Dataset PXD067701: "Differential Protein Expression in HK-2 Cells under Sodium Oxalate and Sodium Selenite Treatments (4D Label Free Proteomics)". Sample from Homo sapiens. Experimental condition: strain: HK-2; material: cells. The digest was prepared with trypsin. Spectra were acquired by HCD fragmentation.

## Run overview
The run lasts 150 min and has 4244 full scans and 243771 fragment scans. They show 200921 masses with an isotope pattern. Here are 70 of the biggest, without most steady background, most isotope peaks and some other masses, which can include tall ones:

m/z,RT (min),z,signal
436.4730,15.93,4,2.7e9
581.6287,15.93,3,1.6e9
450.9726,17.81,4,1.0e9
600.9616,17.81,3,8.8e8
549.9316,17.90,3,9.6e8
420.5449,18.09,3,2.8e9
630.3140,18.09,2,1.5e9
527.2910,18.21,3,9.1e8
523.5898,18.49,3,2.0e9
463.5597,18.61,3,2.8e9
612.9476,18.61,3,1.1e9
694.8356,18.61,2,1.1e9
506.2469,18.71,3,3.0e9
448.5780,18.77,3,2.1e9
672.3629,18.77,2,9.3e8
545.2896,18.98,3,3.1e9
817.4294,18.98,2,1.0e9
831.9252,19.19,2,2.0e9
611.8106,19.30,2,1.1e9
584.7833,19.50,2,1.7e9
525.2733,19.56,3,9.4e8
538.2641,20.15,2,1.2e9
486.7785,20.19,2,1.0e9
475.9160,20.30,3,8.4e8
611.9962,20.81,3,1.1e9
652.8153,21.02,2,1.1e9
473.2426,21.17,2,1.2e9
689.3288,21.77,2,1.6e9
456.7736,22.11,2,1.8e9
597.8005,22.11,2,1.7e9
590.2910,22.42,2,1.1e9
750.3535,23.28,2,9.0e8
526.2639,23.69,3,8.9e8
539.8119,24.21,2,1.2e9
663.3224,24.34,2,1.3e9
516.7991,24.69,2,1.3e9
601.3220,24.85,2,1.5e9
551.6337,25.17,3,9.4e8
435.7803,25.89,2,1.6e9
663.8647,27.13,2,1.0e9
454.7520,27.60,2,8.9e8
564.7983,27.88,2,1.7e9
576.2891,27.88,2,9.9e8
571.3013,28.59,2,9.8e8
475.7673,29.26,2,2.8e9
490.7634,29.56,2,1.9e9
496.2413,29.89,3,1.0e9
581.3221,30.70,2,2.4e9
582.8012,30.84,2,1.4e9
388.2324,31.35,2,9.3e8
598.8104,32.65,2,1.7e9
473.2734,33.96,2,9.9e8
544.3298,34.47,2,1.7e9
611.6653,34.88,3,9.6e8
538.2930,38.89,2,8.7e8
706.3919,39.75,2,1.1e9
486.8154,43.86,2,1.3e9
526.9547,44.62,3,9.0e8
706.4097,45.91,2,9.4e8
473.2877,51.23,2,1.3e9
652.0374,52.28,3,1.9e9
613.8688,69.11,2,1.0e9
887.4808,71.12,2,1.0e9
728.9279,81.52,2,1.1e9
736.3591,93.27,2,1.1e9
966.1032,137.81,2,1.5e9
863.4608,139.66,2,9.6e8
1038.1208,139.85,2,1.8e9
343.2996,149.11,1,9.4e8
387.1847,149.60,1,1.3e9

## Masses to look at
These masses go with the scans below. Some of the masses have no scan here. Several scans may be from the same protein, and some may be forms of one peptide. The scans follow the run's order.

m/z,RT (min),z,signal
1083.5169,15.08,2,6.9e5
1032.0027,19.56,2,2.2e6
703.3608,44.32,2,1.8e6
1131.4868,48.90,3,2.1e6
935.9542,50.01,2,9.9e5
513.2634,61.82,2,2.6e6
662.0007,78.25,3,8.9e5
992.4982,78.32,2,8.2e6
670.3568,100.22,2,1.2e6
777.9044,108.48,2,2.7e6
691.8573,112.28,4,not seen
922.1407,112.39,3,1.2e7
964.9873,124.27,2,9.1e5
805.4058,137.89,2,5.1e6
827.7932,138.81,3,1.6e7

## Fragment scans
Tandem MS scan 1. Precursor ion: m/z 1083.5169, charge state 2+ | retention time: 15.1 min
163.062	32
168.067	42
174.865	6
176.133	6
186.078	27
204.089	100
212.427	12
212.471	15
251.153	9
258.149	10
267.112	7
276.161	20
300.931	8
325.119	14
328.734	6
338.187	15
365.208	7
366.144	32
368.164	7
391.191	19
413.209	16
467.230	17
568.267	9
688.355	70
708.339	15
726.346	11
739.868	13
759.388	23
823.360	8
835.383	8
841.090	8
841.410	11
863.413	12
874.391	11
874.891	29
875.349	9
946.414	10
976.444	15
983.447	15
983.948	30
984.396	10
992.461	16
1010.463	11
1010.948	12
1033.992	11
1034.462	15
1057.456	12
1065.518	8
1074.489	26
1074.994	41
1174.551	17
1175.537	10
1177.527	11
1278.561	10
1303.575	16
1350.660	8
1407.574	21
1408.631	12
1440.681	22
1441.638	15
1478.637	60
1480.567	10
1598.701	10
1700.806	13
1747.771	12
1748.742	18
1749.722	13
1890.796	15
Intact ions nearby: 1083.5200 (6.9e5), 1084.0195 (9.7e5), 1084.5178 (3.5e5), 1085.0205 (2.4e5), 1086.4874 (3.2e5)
Top hit: VTHETSAHEGQTEAPSIDEK
Estimated probability: 0.99
Source protein: Ubiquitin carboxyl-terminal hydrolase isozyme L3 (UCHL3, P15374)
Annotated peaks:
258.15  y2-H2O+
276.16  y2+
338.19  b3+
391.19  y3+
413.21  internal PSID
467.23  b4+
568.27  b5+
688.36  y6+
708.34  b7-H2O+
726.35  b7+
759.39  y7+
823.36  b16-NH3++
863.41  b8+
983.45  y18++
983.95  y18++ isotope
992.46  b9+
1010.46  b19++
1033.99  y19++
1074.49  parent-H2O++
1074.99  parent-NH3++
1174.55  y11+
1177.53  b11+
1278.56  b12+
1440.68  y13+
1478.64  b14+
1598.70  y15+

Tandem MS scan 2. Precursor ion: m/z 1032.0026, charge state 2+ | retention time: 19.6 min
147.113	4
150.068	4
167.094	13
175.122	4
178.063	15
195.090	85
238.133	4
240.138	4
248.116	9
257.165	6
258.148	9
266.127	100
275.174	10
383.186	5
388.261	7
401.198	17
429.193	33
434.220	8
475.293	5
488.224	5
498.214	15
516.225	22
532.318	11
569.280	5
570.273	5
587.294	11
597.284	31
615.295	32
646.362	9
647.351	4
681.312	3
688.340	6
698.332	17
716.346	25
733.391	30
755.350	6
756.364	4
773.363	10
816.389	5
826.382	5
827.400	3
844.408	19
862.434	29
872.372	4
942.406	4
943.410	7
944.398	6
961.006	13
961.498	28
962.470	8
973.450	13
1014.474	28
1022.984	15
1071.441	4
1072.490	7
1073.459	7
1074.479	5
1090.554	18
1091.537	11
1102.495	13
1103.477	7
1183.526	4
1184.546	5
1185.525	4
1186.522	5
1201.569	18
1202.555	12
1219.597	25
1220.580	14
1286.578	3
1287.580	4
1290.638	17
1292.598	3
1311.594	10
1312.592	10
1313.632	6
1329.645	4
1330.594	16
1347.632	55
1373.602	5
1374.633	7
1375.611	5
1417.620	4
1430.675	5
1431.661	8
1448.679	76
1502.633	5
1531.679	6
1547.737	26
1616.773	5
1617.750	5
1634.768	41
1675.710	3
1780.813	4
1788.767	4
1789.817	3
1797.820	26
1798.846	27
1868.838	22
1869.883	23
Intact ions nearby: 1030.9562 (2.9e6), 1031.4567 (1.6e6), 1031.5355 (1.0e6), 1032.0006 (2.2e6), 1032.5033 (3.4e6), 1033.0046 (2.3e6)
Top hit: GHAYSVTGAEEVESNGSLQK
Estimated probability: 0.99
Source protein: Calpain-2 catalytic subunit (CAPN2, P17655)
Annotated peaks:
147.11  y1+
167.09  a2+
195.09  b2+
238.13  a3+
248.12  b3-H2O+
257.17  y2-H2O+
258.15  y2-NH3+
266.13  b3+
275.17  y2+
388.26  y3+
401.20  a4+
429.19  b4+
475.29  y4+
498.21  b5-H2O+
516.23  b5+
532.32  y5+
597.28  b6-H2O+
615.30  b6+
646.36  y6+
698.33  b7-H2O+
716.35  b7+
733.39  y7+
755.35  b8-H2O+
773.36  b8+
826.38  b9-H2O+
844.41  b9+
862.43  y8+
961.50  y9+
973.45  b10+
1022.98  parent-H2O++
1090.55  y10+
1102.50  b11+
1183.53  b12-H2O+
1201.57  b12+
1202.56  y11-NH3+
1219.60  y11+
1290.64  y12+
1312.59  b13-H2O+
1329.65  y13-H2O+
1330.59  b13+
1347.63  y13+
1417.62  b14+
1430.68  y14-H2O+
1431.66  y14-NH3+
1448.68  y14+
1531.68  b15+
1547.74  y15+
1616.77  y16-H2O+
1617.75  y16-NH3+
1634.77  y16+
1675.71  b17+
1780.81  y17-NH3+
1797.82  y17+

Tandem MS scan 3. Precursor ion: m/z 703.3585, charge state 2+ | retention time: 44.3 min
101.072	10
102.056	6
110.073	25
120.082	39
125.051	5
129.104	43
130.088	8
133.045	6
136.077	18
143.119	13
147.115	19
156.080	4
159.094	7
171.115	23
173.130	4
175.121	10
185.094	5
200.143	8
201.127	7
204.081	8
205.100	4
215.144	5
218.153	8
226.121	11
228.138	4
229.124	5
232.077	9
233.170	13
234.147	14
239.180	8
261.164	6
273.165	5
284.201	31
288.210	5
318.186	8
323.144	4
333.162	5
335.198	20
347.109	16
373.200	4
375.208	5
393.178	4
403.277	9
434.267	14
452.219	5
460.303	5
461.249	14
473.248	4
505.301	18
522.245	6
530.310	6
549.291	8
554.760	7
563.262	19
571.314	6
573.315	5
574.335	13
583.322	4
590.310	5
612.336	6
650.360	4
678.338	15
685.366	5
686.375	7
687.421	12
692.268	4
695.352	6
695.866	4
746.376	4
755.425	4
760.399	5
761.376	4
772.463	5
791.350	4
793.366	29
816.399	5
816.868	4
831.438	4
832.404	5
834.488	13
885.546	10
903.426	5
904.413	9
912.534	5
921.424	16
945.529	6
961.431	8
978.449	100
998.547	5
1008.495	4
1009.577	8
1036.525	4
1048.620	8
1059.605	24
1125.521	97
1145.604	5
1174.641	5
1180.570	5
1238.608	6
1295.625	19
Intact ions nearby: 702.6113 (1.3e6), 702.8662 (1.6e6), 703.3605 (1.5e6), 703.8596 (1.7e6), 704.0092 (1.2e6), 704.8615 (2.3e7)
Top hit: C[+57.0215]ADPQFIIGGATR
Estimated probability: 0.90
Source protein: Calpain-2 catalytic subunit (CAPN2, P17655)
Annotated peaks:
101.07  Q immonium
120.08  F immonium
133.05  a1+
175.12  y1+
204.08  a2+
232.08  b2+
347.11  b3+
461.25  y5+
530.31  y10++
574.34  y6+
687.42  y7+
834.49  y8+
945.53  y9-NH3+
1059.61  y10+
1174.64  y11+

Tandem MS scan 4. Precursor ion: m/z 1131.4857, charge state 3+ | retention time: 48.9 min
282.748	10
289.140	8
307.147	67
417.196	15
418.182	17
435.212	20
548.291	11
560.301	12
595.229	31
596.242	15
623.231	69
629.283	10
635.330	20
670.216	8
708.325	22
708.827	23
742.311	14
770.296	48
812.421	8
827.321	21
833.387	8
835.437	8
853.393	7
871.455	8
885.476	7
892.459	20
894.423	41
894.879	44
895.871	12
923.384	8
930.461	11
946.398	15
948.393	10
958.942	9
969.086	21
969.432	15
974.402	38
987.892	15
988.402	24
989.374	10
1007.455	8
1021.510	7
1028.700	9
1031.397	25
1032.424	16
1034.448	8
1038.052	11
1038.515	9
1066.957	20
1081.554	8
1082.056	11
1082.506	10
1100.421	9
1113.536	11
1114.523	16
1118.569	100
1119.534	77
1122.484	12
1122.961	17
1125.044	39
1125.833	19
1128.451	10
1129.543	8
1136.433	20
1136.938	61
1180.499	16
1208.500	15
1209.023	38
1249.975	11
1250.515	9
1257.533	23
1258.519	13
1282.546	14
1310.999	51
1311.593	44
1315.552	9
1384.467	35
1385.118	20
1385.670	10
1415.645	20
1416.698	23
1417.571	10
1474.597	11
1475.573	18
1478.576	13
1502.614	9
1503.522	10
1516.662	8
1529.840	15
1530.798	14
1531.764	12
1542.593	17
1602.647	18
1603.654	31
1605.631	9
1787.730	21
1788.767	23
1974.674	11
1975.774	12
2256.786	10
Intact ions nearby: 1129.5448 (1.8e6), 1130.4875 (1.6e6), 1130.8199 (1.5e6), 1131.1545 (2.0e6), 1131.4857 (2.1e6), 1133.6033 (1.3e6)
Top hit: unidentified

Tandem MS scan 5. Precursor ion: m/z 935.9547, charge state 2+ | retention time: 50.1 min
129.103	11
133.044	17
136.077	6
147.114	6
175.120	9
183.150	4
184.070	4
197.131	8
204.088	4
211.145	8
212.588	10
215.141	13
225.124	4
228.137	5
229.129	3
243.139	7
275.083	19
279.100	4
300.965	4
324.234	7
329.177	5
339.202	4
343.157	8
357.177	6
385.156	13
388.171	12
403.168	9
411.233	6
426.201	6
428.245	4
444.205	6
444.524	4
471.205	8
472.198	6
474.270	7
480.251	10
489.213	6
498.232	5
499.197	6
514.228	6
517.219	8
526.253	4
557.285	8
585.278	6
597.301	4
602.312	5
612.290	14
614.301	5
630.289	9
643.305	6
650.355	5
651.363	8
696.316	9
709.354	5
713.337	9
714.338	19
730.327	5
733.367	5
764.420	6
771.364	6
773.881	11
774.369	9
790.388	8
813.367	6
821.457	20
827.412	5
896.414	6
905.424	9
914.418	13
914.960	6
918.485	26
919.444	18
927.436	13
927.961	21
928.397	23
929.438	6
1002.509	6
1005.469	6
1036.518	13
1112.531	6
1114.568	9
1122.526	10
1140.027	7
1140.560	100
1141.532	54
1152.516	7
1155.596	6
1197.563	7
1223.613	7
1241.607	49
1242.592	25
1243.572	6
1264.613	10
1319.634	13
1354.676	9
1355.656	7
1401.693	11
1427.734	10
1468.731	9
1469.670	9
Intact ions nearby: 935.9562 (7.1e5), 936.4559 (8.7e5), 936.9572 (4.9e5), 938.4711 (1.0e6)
Top hit: EIC[+57.0215]NLTPDTLTSDTYK
Estimated probability: 0.99
Source protein: Calpain-2 catalytic subunit (CAPN2, P17655)
Annotated peaks:
129.10  y1-H2O+
133.04  C(cam) immonium
136.08  Y immonium
147.11  y1+
215.14  a2+
225.12  b2-H2O+
243.14  b2+
385.16  b3-H2O+
388.17  internal IC[+57.0215]N
403.17  b3+
411.23  y3+
489.21  a4+
499.20  b4-H2O+
517.22  b4+
526.25  y4+
612.29  b5-H2O+
630.29  b5+
696.32  y6-H2O+
713.34  b6-H2O+
714.34  y6+
827.41  y7+
927.44  parent-NH3++
1122.53  y10-H2O+
1140.56  y10+
1223.61  y11-H2O+
1241.61  y11+
1354.68  y12+
1468.73  y13+

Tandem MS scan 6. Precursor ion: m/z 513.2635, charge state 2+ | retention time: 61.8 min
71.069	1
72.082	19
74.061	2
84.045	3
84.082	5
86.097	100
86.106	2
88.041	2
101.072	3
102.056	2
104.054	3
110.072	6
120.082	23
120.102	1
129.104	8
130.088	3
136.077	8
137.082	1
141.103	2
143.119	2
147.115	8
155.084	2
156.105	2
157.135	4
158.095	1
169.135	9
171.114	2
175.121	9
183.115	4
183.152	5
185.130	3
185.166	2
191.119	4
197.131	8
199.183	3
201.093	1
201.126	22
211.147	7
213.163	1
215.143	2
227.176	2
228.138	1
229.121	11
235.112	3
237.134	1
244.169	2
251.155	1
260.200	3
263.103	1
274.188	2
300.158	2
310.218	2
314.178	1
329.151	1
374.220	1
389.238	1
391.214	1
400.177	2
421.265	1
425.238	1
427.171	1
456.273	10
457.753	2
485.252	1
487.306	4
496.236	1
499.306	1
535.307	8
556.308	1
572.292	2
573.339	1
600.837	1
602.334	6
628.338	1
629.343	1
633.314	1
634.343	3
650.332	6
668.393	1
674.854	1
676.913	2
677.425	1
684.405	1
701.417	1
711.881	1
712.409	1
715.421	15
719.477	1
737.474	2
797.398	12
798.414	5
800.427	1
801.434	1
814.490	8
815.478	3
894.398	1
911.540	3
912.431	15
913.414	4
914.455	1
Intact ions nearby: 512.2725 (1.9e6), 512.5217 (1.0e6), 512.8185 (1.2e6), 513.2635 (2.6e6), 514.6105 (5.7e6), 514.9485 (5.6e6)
Top hit: IDFDNFVR
Estimated probability: 0.99
Source protein: Calpain-2 catalytic subunit (CAPN2, P17655)
Annotated peaks:
72.08  V immonium
86.10  L/I immonium
88.04  D immonium
120.08  F immonium
158.10  y1-NH3+
175.12  y1+
201.13  a2+
229.12  b2+
235.11  internal DF-CO
263.10  internal DF
274.19  y2+
421.27  y3+
535.31  y4+
633.31  y5-NH3+
650.33  y5+
797.40  y6+
912.43  y7+

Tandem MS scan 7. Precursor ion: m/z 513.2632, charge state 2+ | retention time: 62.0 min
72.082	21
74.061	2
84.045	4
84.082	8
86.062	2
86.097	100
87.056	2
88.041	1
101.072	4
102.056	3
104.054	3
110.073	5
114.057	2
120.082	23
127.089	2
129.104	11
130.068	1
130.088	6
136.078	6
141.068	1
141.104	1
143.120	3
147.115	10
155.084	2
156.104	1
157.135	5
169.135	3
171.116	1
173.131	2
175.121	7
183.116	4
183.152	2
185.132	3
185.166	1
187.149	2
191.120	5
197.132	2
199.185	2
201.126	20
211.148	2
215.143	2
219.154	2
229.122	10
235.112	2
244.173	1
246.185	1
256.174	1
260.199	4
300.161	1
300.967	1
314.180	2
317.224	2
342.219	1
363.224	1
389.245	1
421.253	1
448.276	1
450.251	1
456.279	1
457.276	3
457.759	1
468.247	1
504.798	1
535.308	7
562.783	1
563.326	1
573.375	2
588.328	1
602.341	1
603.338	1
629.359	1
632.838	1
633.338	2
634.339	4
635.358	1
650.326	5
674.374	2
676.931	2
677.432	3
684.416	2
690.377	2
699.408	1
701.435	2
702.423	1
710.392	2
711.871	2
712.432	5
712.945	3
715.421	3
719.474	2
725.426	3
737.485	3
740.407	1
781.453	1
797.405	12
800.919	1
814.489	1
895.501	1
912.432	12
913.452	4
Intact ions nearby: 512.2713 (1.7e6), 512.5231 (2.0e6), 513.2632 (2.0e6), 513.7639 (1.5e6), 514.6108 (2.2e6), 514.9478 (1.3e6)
The same precursor as scan 6 and at about the same time. The peaks in common include scan 6's b2+, y1+, y4+, y5+, y6+ and y7+.
Top hit: IDFDNFVR
Estimated probability: 0.99
Source protein: Calpain-2 catalytic subunit (CAPN2, P17655)
Annotated peaks:
72.08  V immonium
86.10  L/I immonium
87.06  N immonium
88.04  D immonium
120.08  F immonium
175.12  y1+
201.13  a2+
229.12  b2+
421.25  y3+
535.31  y4+
650.33  y5+
797.41  y6+
912.43  y7+

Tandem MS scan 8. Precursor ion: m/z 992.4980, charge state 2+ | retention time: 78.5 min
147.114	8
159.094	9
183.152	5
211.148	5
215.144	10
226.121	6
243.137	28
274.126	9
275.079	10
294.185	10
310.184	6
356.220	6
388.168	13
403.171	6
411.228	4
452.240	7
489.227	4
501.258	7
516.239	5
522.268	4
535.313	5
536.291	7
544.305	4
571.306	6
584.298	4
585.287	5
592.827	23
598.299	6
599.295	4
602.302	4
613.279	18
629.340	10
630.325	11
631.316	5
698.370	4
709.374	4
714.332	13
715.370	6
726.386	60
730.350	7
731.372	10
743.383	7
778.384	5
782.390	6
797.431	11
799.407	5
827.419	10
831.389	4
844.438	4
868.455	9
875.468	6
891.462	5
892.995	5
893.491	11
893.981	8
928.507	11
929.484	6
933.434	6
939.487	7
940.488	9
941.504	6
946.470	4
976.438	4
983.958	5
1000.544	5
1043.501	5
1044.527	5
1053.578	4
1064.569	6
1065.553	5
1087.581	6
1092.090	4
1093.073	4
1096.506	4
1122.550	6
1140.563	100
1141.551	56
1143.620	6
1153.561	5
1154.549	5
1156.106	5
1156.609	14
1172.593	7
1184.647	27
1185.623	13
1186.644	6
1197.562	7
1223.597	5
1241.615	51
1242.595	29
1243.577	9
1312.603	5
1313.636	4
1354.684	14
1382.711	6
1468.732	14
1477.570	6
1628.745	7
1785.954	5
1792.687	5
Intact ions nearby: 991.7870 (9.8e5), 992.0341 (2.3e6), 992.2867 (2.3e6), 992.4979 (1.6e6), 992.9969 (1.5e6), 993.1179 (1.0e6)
Against scan 5, the neutral mass is about 113.09 Da heavier. Shared peaks include scan 5's y1+, y3+, y6+, y7+, y10+, y11+, y12+ and y13+. Shifted by that mass: scan 5's b2+ to 356.22 (b3+ here), b5+ to 743.38 (b6+ here).
Top hit: LEIC[+57.0215]NLTPDTLTSDTYK
Estimated probability: 0.99
Source protein: Calpain-2 catalytic subunit (CAPN2, P17655)
Annotated peaks:
147.11  y1+
215.14  a2+
243.14  b2+
310.18  y2+
356.22  b3+
388.17  internal IC[+57.0215]N
403.17  internal EIC[+57.0215]
411.23  y3+
613.28  y5+
714.33  y6+
743.38  b6+
827.42  y7+
844.44  b7+
983.96  parent-NH3++
1043.50  y9+
1122.55  y10-H2O+
1140.56  y10+
1223.60  y11-H2O+
1241.62  y11+
1354.68  y12+
1468.73  y13+
1628.75  y14+

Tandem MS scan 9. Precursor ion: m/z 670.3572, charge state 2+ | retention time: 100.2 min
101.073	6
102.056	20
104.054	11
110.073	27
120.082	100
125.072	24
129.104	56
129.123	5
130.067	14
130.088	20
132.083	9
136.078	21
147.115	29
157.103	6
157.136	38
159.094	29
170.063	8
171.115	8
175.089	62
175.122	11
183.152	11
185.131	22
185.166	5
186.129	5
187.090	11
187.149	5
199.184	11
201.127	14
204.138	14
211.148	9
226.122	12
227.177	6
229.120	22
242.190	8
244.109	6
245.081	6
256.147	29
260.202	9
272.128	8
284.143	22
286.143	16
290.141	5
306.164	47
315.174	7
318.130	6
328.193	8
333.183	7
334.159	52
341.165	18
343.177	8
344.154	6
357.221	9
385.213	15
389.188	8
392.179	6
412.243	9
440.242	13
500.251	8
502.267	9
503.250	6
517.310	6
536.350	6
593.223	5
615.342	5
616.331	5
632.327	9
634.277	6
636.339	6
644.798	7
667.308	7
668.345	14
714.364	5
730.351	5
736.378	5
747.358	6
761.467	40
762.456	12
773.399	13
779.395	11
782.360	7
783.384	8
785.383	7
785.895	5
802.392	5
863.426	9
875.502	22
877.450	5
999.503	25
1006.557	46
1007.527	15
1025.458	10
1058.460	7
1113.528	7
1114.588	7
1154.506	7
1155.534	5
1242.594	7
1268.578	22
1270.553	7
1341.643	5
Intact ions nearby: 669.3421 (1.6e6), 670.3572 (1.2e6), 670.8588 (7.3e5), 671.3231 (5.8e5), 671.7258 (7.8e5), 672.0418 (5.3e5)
Top hit: FWMNPQYLIK
Estimated probability: 0.99
Source protein: Calpain-2 catalytic subunit (CAPN2, P17655)
Annotated peaks:
101.07  Q immonium
104.05  M immonium
120.08  F immonium
129.10  y1-H2O+
130.09  y1-NH3+
136.08  Y immonium
147.12  y1+
159.09  W immonium
242.19  y2-H2O+
260.20  y2+
306.16  a2+
334.16  b2+
389.19  internal PQY
536.35  y4+
761.47  y6+
875.50  y7+
1006.56  y8+

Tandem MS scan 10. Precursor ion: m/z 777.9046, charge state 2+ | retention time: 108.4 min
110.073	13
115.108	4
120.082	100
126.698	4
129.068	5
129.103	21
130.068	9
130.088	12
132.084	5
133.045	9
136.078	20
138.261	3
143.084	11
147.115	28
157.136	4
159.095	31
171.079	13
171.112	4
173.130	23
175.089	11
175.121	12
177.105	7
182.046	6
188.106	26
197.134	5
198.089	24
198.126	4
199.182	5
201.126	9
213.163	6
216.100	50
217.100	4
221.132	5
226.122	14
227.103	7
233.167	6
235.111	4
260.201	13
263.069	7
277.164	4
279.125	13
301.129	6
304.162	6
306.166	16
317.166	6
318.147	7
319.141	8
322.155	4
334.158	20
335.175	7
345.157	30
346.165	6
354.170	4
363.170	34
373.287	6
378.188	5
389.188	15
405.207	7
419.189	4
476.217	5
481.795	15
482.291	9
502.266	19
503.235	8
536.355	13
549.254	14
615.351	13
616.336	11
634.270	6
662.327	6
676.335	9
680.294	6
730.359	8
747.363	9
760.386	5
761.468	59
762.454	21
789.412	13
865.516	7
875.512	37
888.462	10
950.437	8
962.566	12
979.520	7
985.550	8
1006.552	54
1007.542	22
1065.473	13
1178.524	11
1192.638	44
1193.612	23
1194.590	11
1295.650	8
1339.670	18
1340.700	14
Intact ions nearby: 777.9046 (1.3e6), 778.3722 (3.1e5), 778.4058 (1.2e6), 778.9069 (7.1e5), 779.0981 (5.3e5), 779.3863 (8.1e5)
Relative to scan 9, the neutral mass is about 215.09 Da heavier. The peaks in common include that scan's y1+, y2+, y4+, y6+, y7+ and y8+. Moved by the same mass: that scan's b2+ to 549.25 (b4+ here).
Top hit: NTFWMNPQYLIK
Estimated probability: 0.99
Source protein: Calpain-2 catalytic subunit (CAPN2, P17655)
Annotated peaks:
120.08  F immonium
129.10  y1-H2O+
130.09  y1-NH3+
136.08  Y immonium
147.12  y1+
159.10  W immonium
188.11  a2+
198.09  b2-H2O+
198.13  internal PQ-CO
216.10  b2+
226.12  internal PQ
260.20  y2+
306.17  internal FW-CO
334.16  internal FW
335.18  a3+
345.16  b3-H2O+
363.17  b3+
373.29  y3+
389.19  internal PQY
503.24  internal NPQY
536.36  y4+
549.25  b4+
680.29  b5+
761.47  y6+
875.51  y7+
1006.55  y8+
1192.64  y9+

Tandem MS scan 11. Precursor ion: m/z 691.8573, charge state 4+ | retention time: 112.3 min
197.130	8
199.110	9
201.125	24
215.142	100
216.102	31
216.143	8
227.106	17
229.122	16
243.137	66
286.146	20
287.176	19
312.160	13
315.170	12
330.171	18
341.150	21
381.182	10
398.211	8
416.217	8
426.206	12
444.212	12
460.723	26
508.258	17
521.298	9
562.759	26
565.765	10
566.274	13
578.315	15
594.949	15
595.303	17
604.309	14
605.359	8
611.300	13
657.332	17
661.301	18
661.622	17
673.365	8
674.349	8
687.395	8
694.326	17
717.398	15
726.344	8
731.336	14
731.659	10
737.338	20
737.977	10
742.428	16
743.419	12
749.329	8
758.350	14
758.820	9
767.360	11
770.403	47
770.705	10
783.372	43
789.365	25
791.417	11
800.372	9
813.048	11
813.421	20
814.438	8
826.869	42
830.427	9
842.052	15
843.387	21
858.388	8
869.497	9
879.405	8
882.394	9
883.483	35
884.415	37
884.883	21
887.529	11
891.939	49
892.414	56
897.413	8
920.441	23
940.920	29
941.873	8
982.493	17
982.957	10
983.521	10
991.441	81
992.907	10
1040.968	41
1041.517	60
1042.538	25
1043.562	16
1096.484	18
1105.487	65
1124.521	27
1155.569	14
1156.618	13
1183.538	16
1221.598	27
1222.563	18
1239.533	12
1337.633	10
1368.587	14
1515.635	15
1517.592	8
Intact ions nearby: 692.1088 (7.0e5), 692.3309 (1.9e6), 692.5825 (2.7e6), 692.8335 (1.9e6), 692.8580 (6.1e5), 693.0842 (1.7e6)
Top hit: LPPGEYILVPSTFEPNKDGDFC[+57.0215]IR
Estimated probability: 0.90
Source protein: Calpain-2 catalytic subunit (CAPN2, P17655)
Annotated peaks:
562.76  y9++
594.95  y15+++
595.30  y4+
611.30  y10++
657.33  b6+
749.33  y12++
767.36  y6+
770.40  b7+
843.39  y14++
882.39  y7+
883.48  b8+
884.42  y23+++
1124.52  y9+

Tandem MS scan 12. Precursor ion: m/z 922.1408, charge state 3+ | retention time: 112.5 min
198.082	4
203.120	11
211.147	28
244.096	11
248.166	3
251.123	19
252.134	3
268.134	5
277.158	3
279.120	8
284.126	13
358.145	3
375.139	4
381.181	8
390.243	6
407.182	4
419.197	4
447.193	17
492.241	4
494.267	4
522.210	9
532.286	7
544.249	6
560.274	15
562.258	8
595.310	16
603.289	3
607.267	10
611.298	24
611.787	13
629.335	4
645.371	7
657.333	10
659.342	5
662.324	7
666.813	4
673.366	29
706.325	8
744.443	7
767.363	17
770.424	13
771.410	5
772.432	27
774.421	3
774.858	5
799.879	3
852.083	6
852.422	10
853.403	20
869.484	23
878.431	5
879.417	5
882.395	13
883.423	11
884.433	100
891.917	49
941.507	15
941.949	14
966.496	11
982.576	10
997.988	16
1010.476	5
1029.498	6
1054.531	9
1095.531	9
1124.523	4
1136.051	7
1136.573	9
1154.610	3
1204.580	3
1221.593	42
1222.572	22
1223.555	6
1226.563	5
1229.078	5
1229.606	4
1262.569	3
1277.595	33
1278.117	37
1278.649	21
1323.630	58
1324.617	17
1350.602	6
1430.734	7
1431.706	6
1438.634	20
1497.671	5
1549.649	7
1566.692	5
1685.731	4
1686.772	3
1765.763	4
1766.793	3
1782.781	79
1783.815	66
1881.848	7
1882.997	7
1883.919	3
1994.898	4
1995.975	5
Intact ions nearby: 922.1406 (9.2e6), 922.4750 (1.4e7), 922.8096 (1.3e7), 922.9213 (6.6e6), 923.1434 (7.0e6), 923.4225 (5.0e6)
The same neutral mass as scan 11, at another charge and at about the same time. The peaks in common include that scan's b6+, y4+, y6+, y7+, y9+, y10++ and y23+++.
Top hit: LPPGEYILVPSTFEPNKDGDFC[+57.0215]IR
Estimated probability: 0.99
Source protein: Calpain-2 catalytic subunit (CAPN2, P17655)
Annotated peaks:
211.15  b2+
252.13  internal PPG
284.13  internal PGE
381.18  internal PPGE
390.24  internal YIL
494.27  b5+
560.27  internal PGEYI
595.31  y4+
611.30  y10++
629.34  a6+
657.33  b6+
666.81  y11-H2O++
767.36  y6+
799.88  y13++
852.08  y22+++
852.42  y22+++ isotope
882.40  y7+
884.43  y23+++
891.92  y15++
982.58  b9+
997.99  y17++
1010.48  y8+
1054.53  y18++
1124.52  y9+
1136.05  y19++
1229.08  y21++
1277.60  y22++
1350.60  y11+
1497.67  y12+
1685.73  y14+
1765.76  y15-NH3+
1782.78  y15+
1881.85  y16+
1883.00  b17+

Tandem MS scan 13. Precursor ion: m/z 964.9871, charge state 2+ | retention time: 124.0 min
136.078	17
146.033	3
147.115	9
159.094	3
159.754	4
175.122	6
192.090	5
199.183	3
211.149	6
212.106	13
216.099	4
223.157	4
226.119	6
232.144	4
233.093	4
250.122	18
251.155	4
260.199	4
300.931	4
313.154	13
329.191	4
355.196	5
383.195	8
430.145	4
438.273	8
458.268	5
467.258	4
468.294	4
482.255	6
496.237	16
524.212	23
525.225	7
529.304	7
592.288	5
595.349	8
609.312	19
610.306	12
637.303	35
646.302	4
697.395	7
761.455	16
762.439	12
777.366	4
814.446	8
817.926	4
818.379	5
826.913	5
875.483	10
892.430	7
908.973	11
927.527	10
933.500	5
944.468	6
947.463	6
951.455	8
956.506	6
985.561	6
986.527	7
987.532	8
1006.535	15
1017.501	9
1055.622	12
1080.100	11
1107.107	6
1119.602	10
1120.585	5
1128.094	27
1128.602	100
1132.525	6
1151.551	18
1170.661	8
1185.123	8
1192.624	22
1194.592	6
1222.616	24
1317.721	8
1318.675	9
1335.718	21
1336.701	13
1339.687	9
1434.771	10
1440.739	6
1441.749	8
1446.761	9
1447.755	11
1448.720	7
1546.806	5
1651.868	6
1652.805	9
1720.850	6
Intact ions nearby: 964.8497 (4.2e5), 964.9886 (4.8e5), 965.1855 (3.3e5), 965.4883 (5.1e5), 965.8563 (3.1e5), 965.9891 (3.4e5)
Against scan 10, this peptide measures about 374.17 Da heavier. Recurring here: scan 10's y1+, y2+, y6+, y8+ and y9+.
Top hit: NYPNTFWMNPQYLIK
Estimated probability: 0.90
Source protein: Calpain-2 catalytic subunit (CAPN2, P17655)
Annotated peaks:
136.08  Y immonium
147.12  y1+
159.09  W immonium
250.12  a2+
260.20  y2+
761.46  y6+
875.48  y7+
1006.54  y8+
1192.62  y9+
1339.69  y10+
1440.74  y11+
1441.75  y11+ isotope

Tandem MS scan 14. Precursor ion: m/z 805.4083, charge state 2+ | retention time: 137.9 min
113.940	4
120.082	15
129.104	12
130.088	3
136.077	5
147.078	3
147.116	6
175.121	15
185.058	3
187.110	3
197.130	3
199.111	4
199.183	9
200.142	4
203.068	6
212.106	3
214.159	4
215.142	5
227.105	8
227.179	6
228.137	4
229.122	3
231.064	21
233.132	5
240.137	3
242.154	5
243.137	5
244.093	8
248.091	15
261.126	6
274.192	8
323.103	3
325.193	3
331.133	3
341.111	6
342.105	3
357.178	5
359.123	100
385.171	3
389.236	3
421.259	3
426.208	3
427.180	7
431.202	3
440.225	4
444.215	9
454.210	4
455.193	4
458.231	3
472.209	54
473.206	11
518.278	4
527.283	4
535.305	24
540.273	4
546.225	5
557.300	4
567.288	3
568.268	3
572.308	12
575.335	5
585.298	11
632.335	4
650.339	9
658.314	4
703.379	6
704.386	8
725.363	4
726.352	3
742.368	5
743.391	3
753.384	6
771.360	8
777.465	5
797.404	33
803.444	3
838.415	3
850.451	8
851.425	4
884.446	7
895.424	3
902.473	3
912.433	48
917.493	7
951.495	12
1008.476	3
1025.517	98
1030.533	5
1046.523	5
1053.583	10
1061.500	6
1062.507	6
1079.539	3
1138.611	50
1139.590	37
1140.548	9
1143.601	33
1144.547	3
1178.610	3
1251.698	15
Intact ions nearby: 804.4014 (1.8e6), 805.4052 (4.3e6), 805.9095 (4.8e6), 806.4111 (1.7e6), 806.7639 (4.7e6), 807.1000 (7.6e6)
Compared with scan 6, this peptide measures about 584.29 Da heavier. Recurring here: that scan's y1+, y2+, y3+, y4+, y5+, y6+ and y7+.
Top hit: DDQLIIDFDNFVR
Estimated probability: 0.99
Source protein: Calpain-2 catalytic subunit (CAPN2, P17655)
Annotated peaks:
120.08  F immonium
175.12  y1+
199.18  internal LI-CO
203.07  a2+
214.16  internal QL-CO
227.18  internal LI
229.12  internal ID
231.06  b2+
242.15  internal QL
274.19  y2+
331.13  a3+
341.11  b3-H2O+
357.18  internal DQL
359.12  b3+
421.26  y3+
444.22  a4+
472.21  b4+
518.28  y4-NH3+
535.31  y4+
557.30  a5+
567.29  b5-H2O+
568.27  b5-NH3+
585.30  b5+
650.34  y5+
797.40  y6+
912.43  y7+
1025.52  y8+
1138.61  y9+
1251.70  y10+

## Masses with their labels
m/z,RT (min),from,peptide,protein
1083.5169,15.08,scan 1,VTHETSAHEGQTEAPSIDEK,UCHL3
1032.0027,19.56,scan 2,GHAYSVTGAEEVESNGSLQK,CAPN2
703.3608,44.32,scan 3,C[+57.0215]ADPQFIIGGATR,CAPN2
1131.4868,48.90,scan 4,unassigned,-
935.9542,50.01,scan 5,EIC[+57.0215]NLTPDTLTSDTYK,CAPN2
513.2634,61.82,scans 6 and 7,IDFDNFVR,CAPN2
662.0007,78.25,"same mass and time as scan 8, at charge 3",LEIC[+57.0215]NLTPDTLTSDTYK,CAPN2
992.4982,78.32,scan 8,LEIC[+57.0215]NLTPDTLTSDTYK,CAPN2
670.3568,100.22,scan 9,FWMNPQYLIK,CAPN2
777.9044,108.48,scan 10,NTFWMNPQYLIK,CAPN2
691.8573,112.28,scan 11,LPPGEYILVPSTFEPNKDGDFC[+57.0215]IR,CAPN2
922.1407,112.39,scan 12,LPPGEYILVPSTFEPNKDGDFC[+57.0215]IR,CAPN2
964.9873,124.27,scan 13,NYPNTFWMNPQYLIK,CAPN2
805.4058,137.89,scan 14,DDQLIIDFDNFVR,CAPN2
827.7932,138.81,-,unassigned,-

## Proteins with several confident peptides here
- Scans 2, 3, 5, 6, 7, 8, 9, 10, 11, 12, 13 and 14: 10 peptides of Calpain-2 catalytic subunit (CAPN2, P17655). These scans cover residues 82-94, 261-280, 338-354, 376-390, 477-500 and 652-664 of its 700 residues.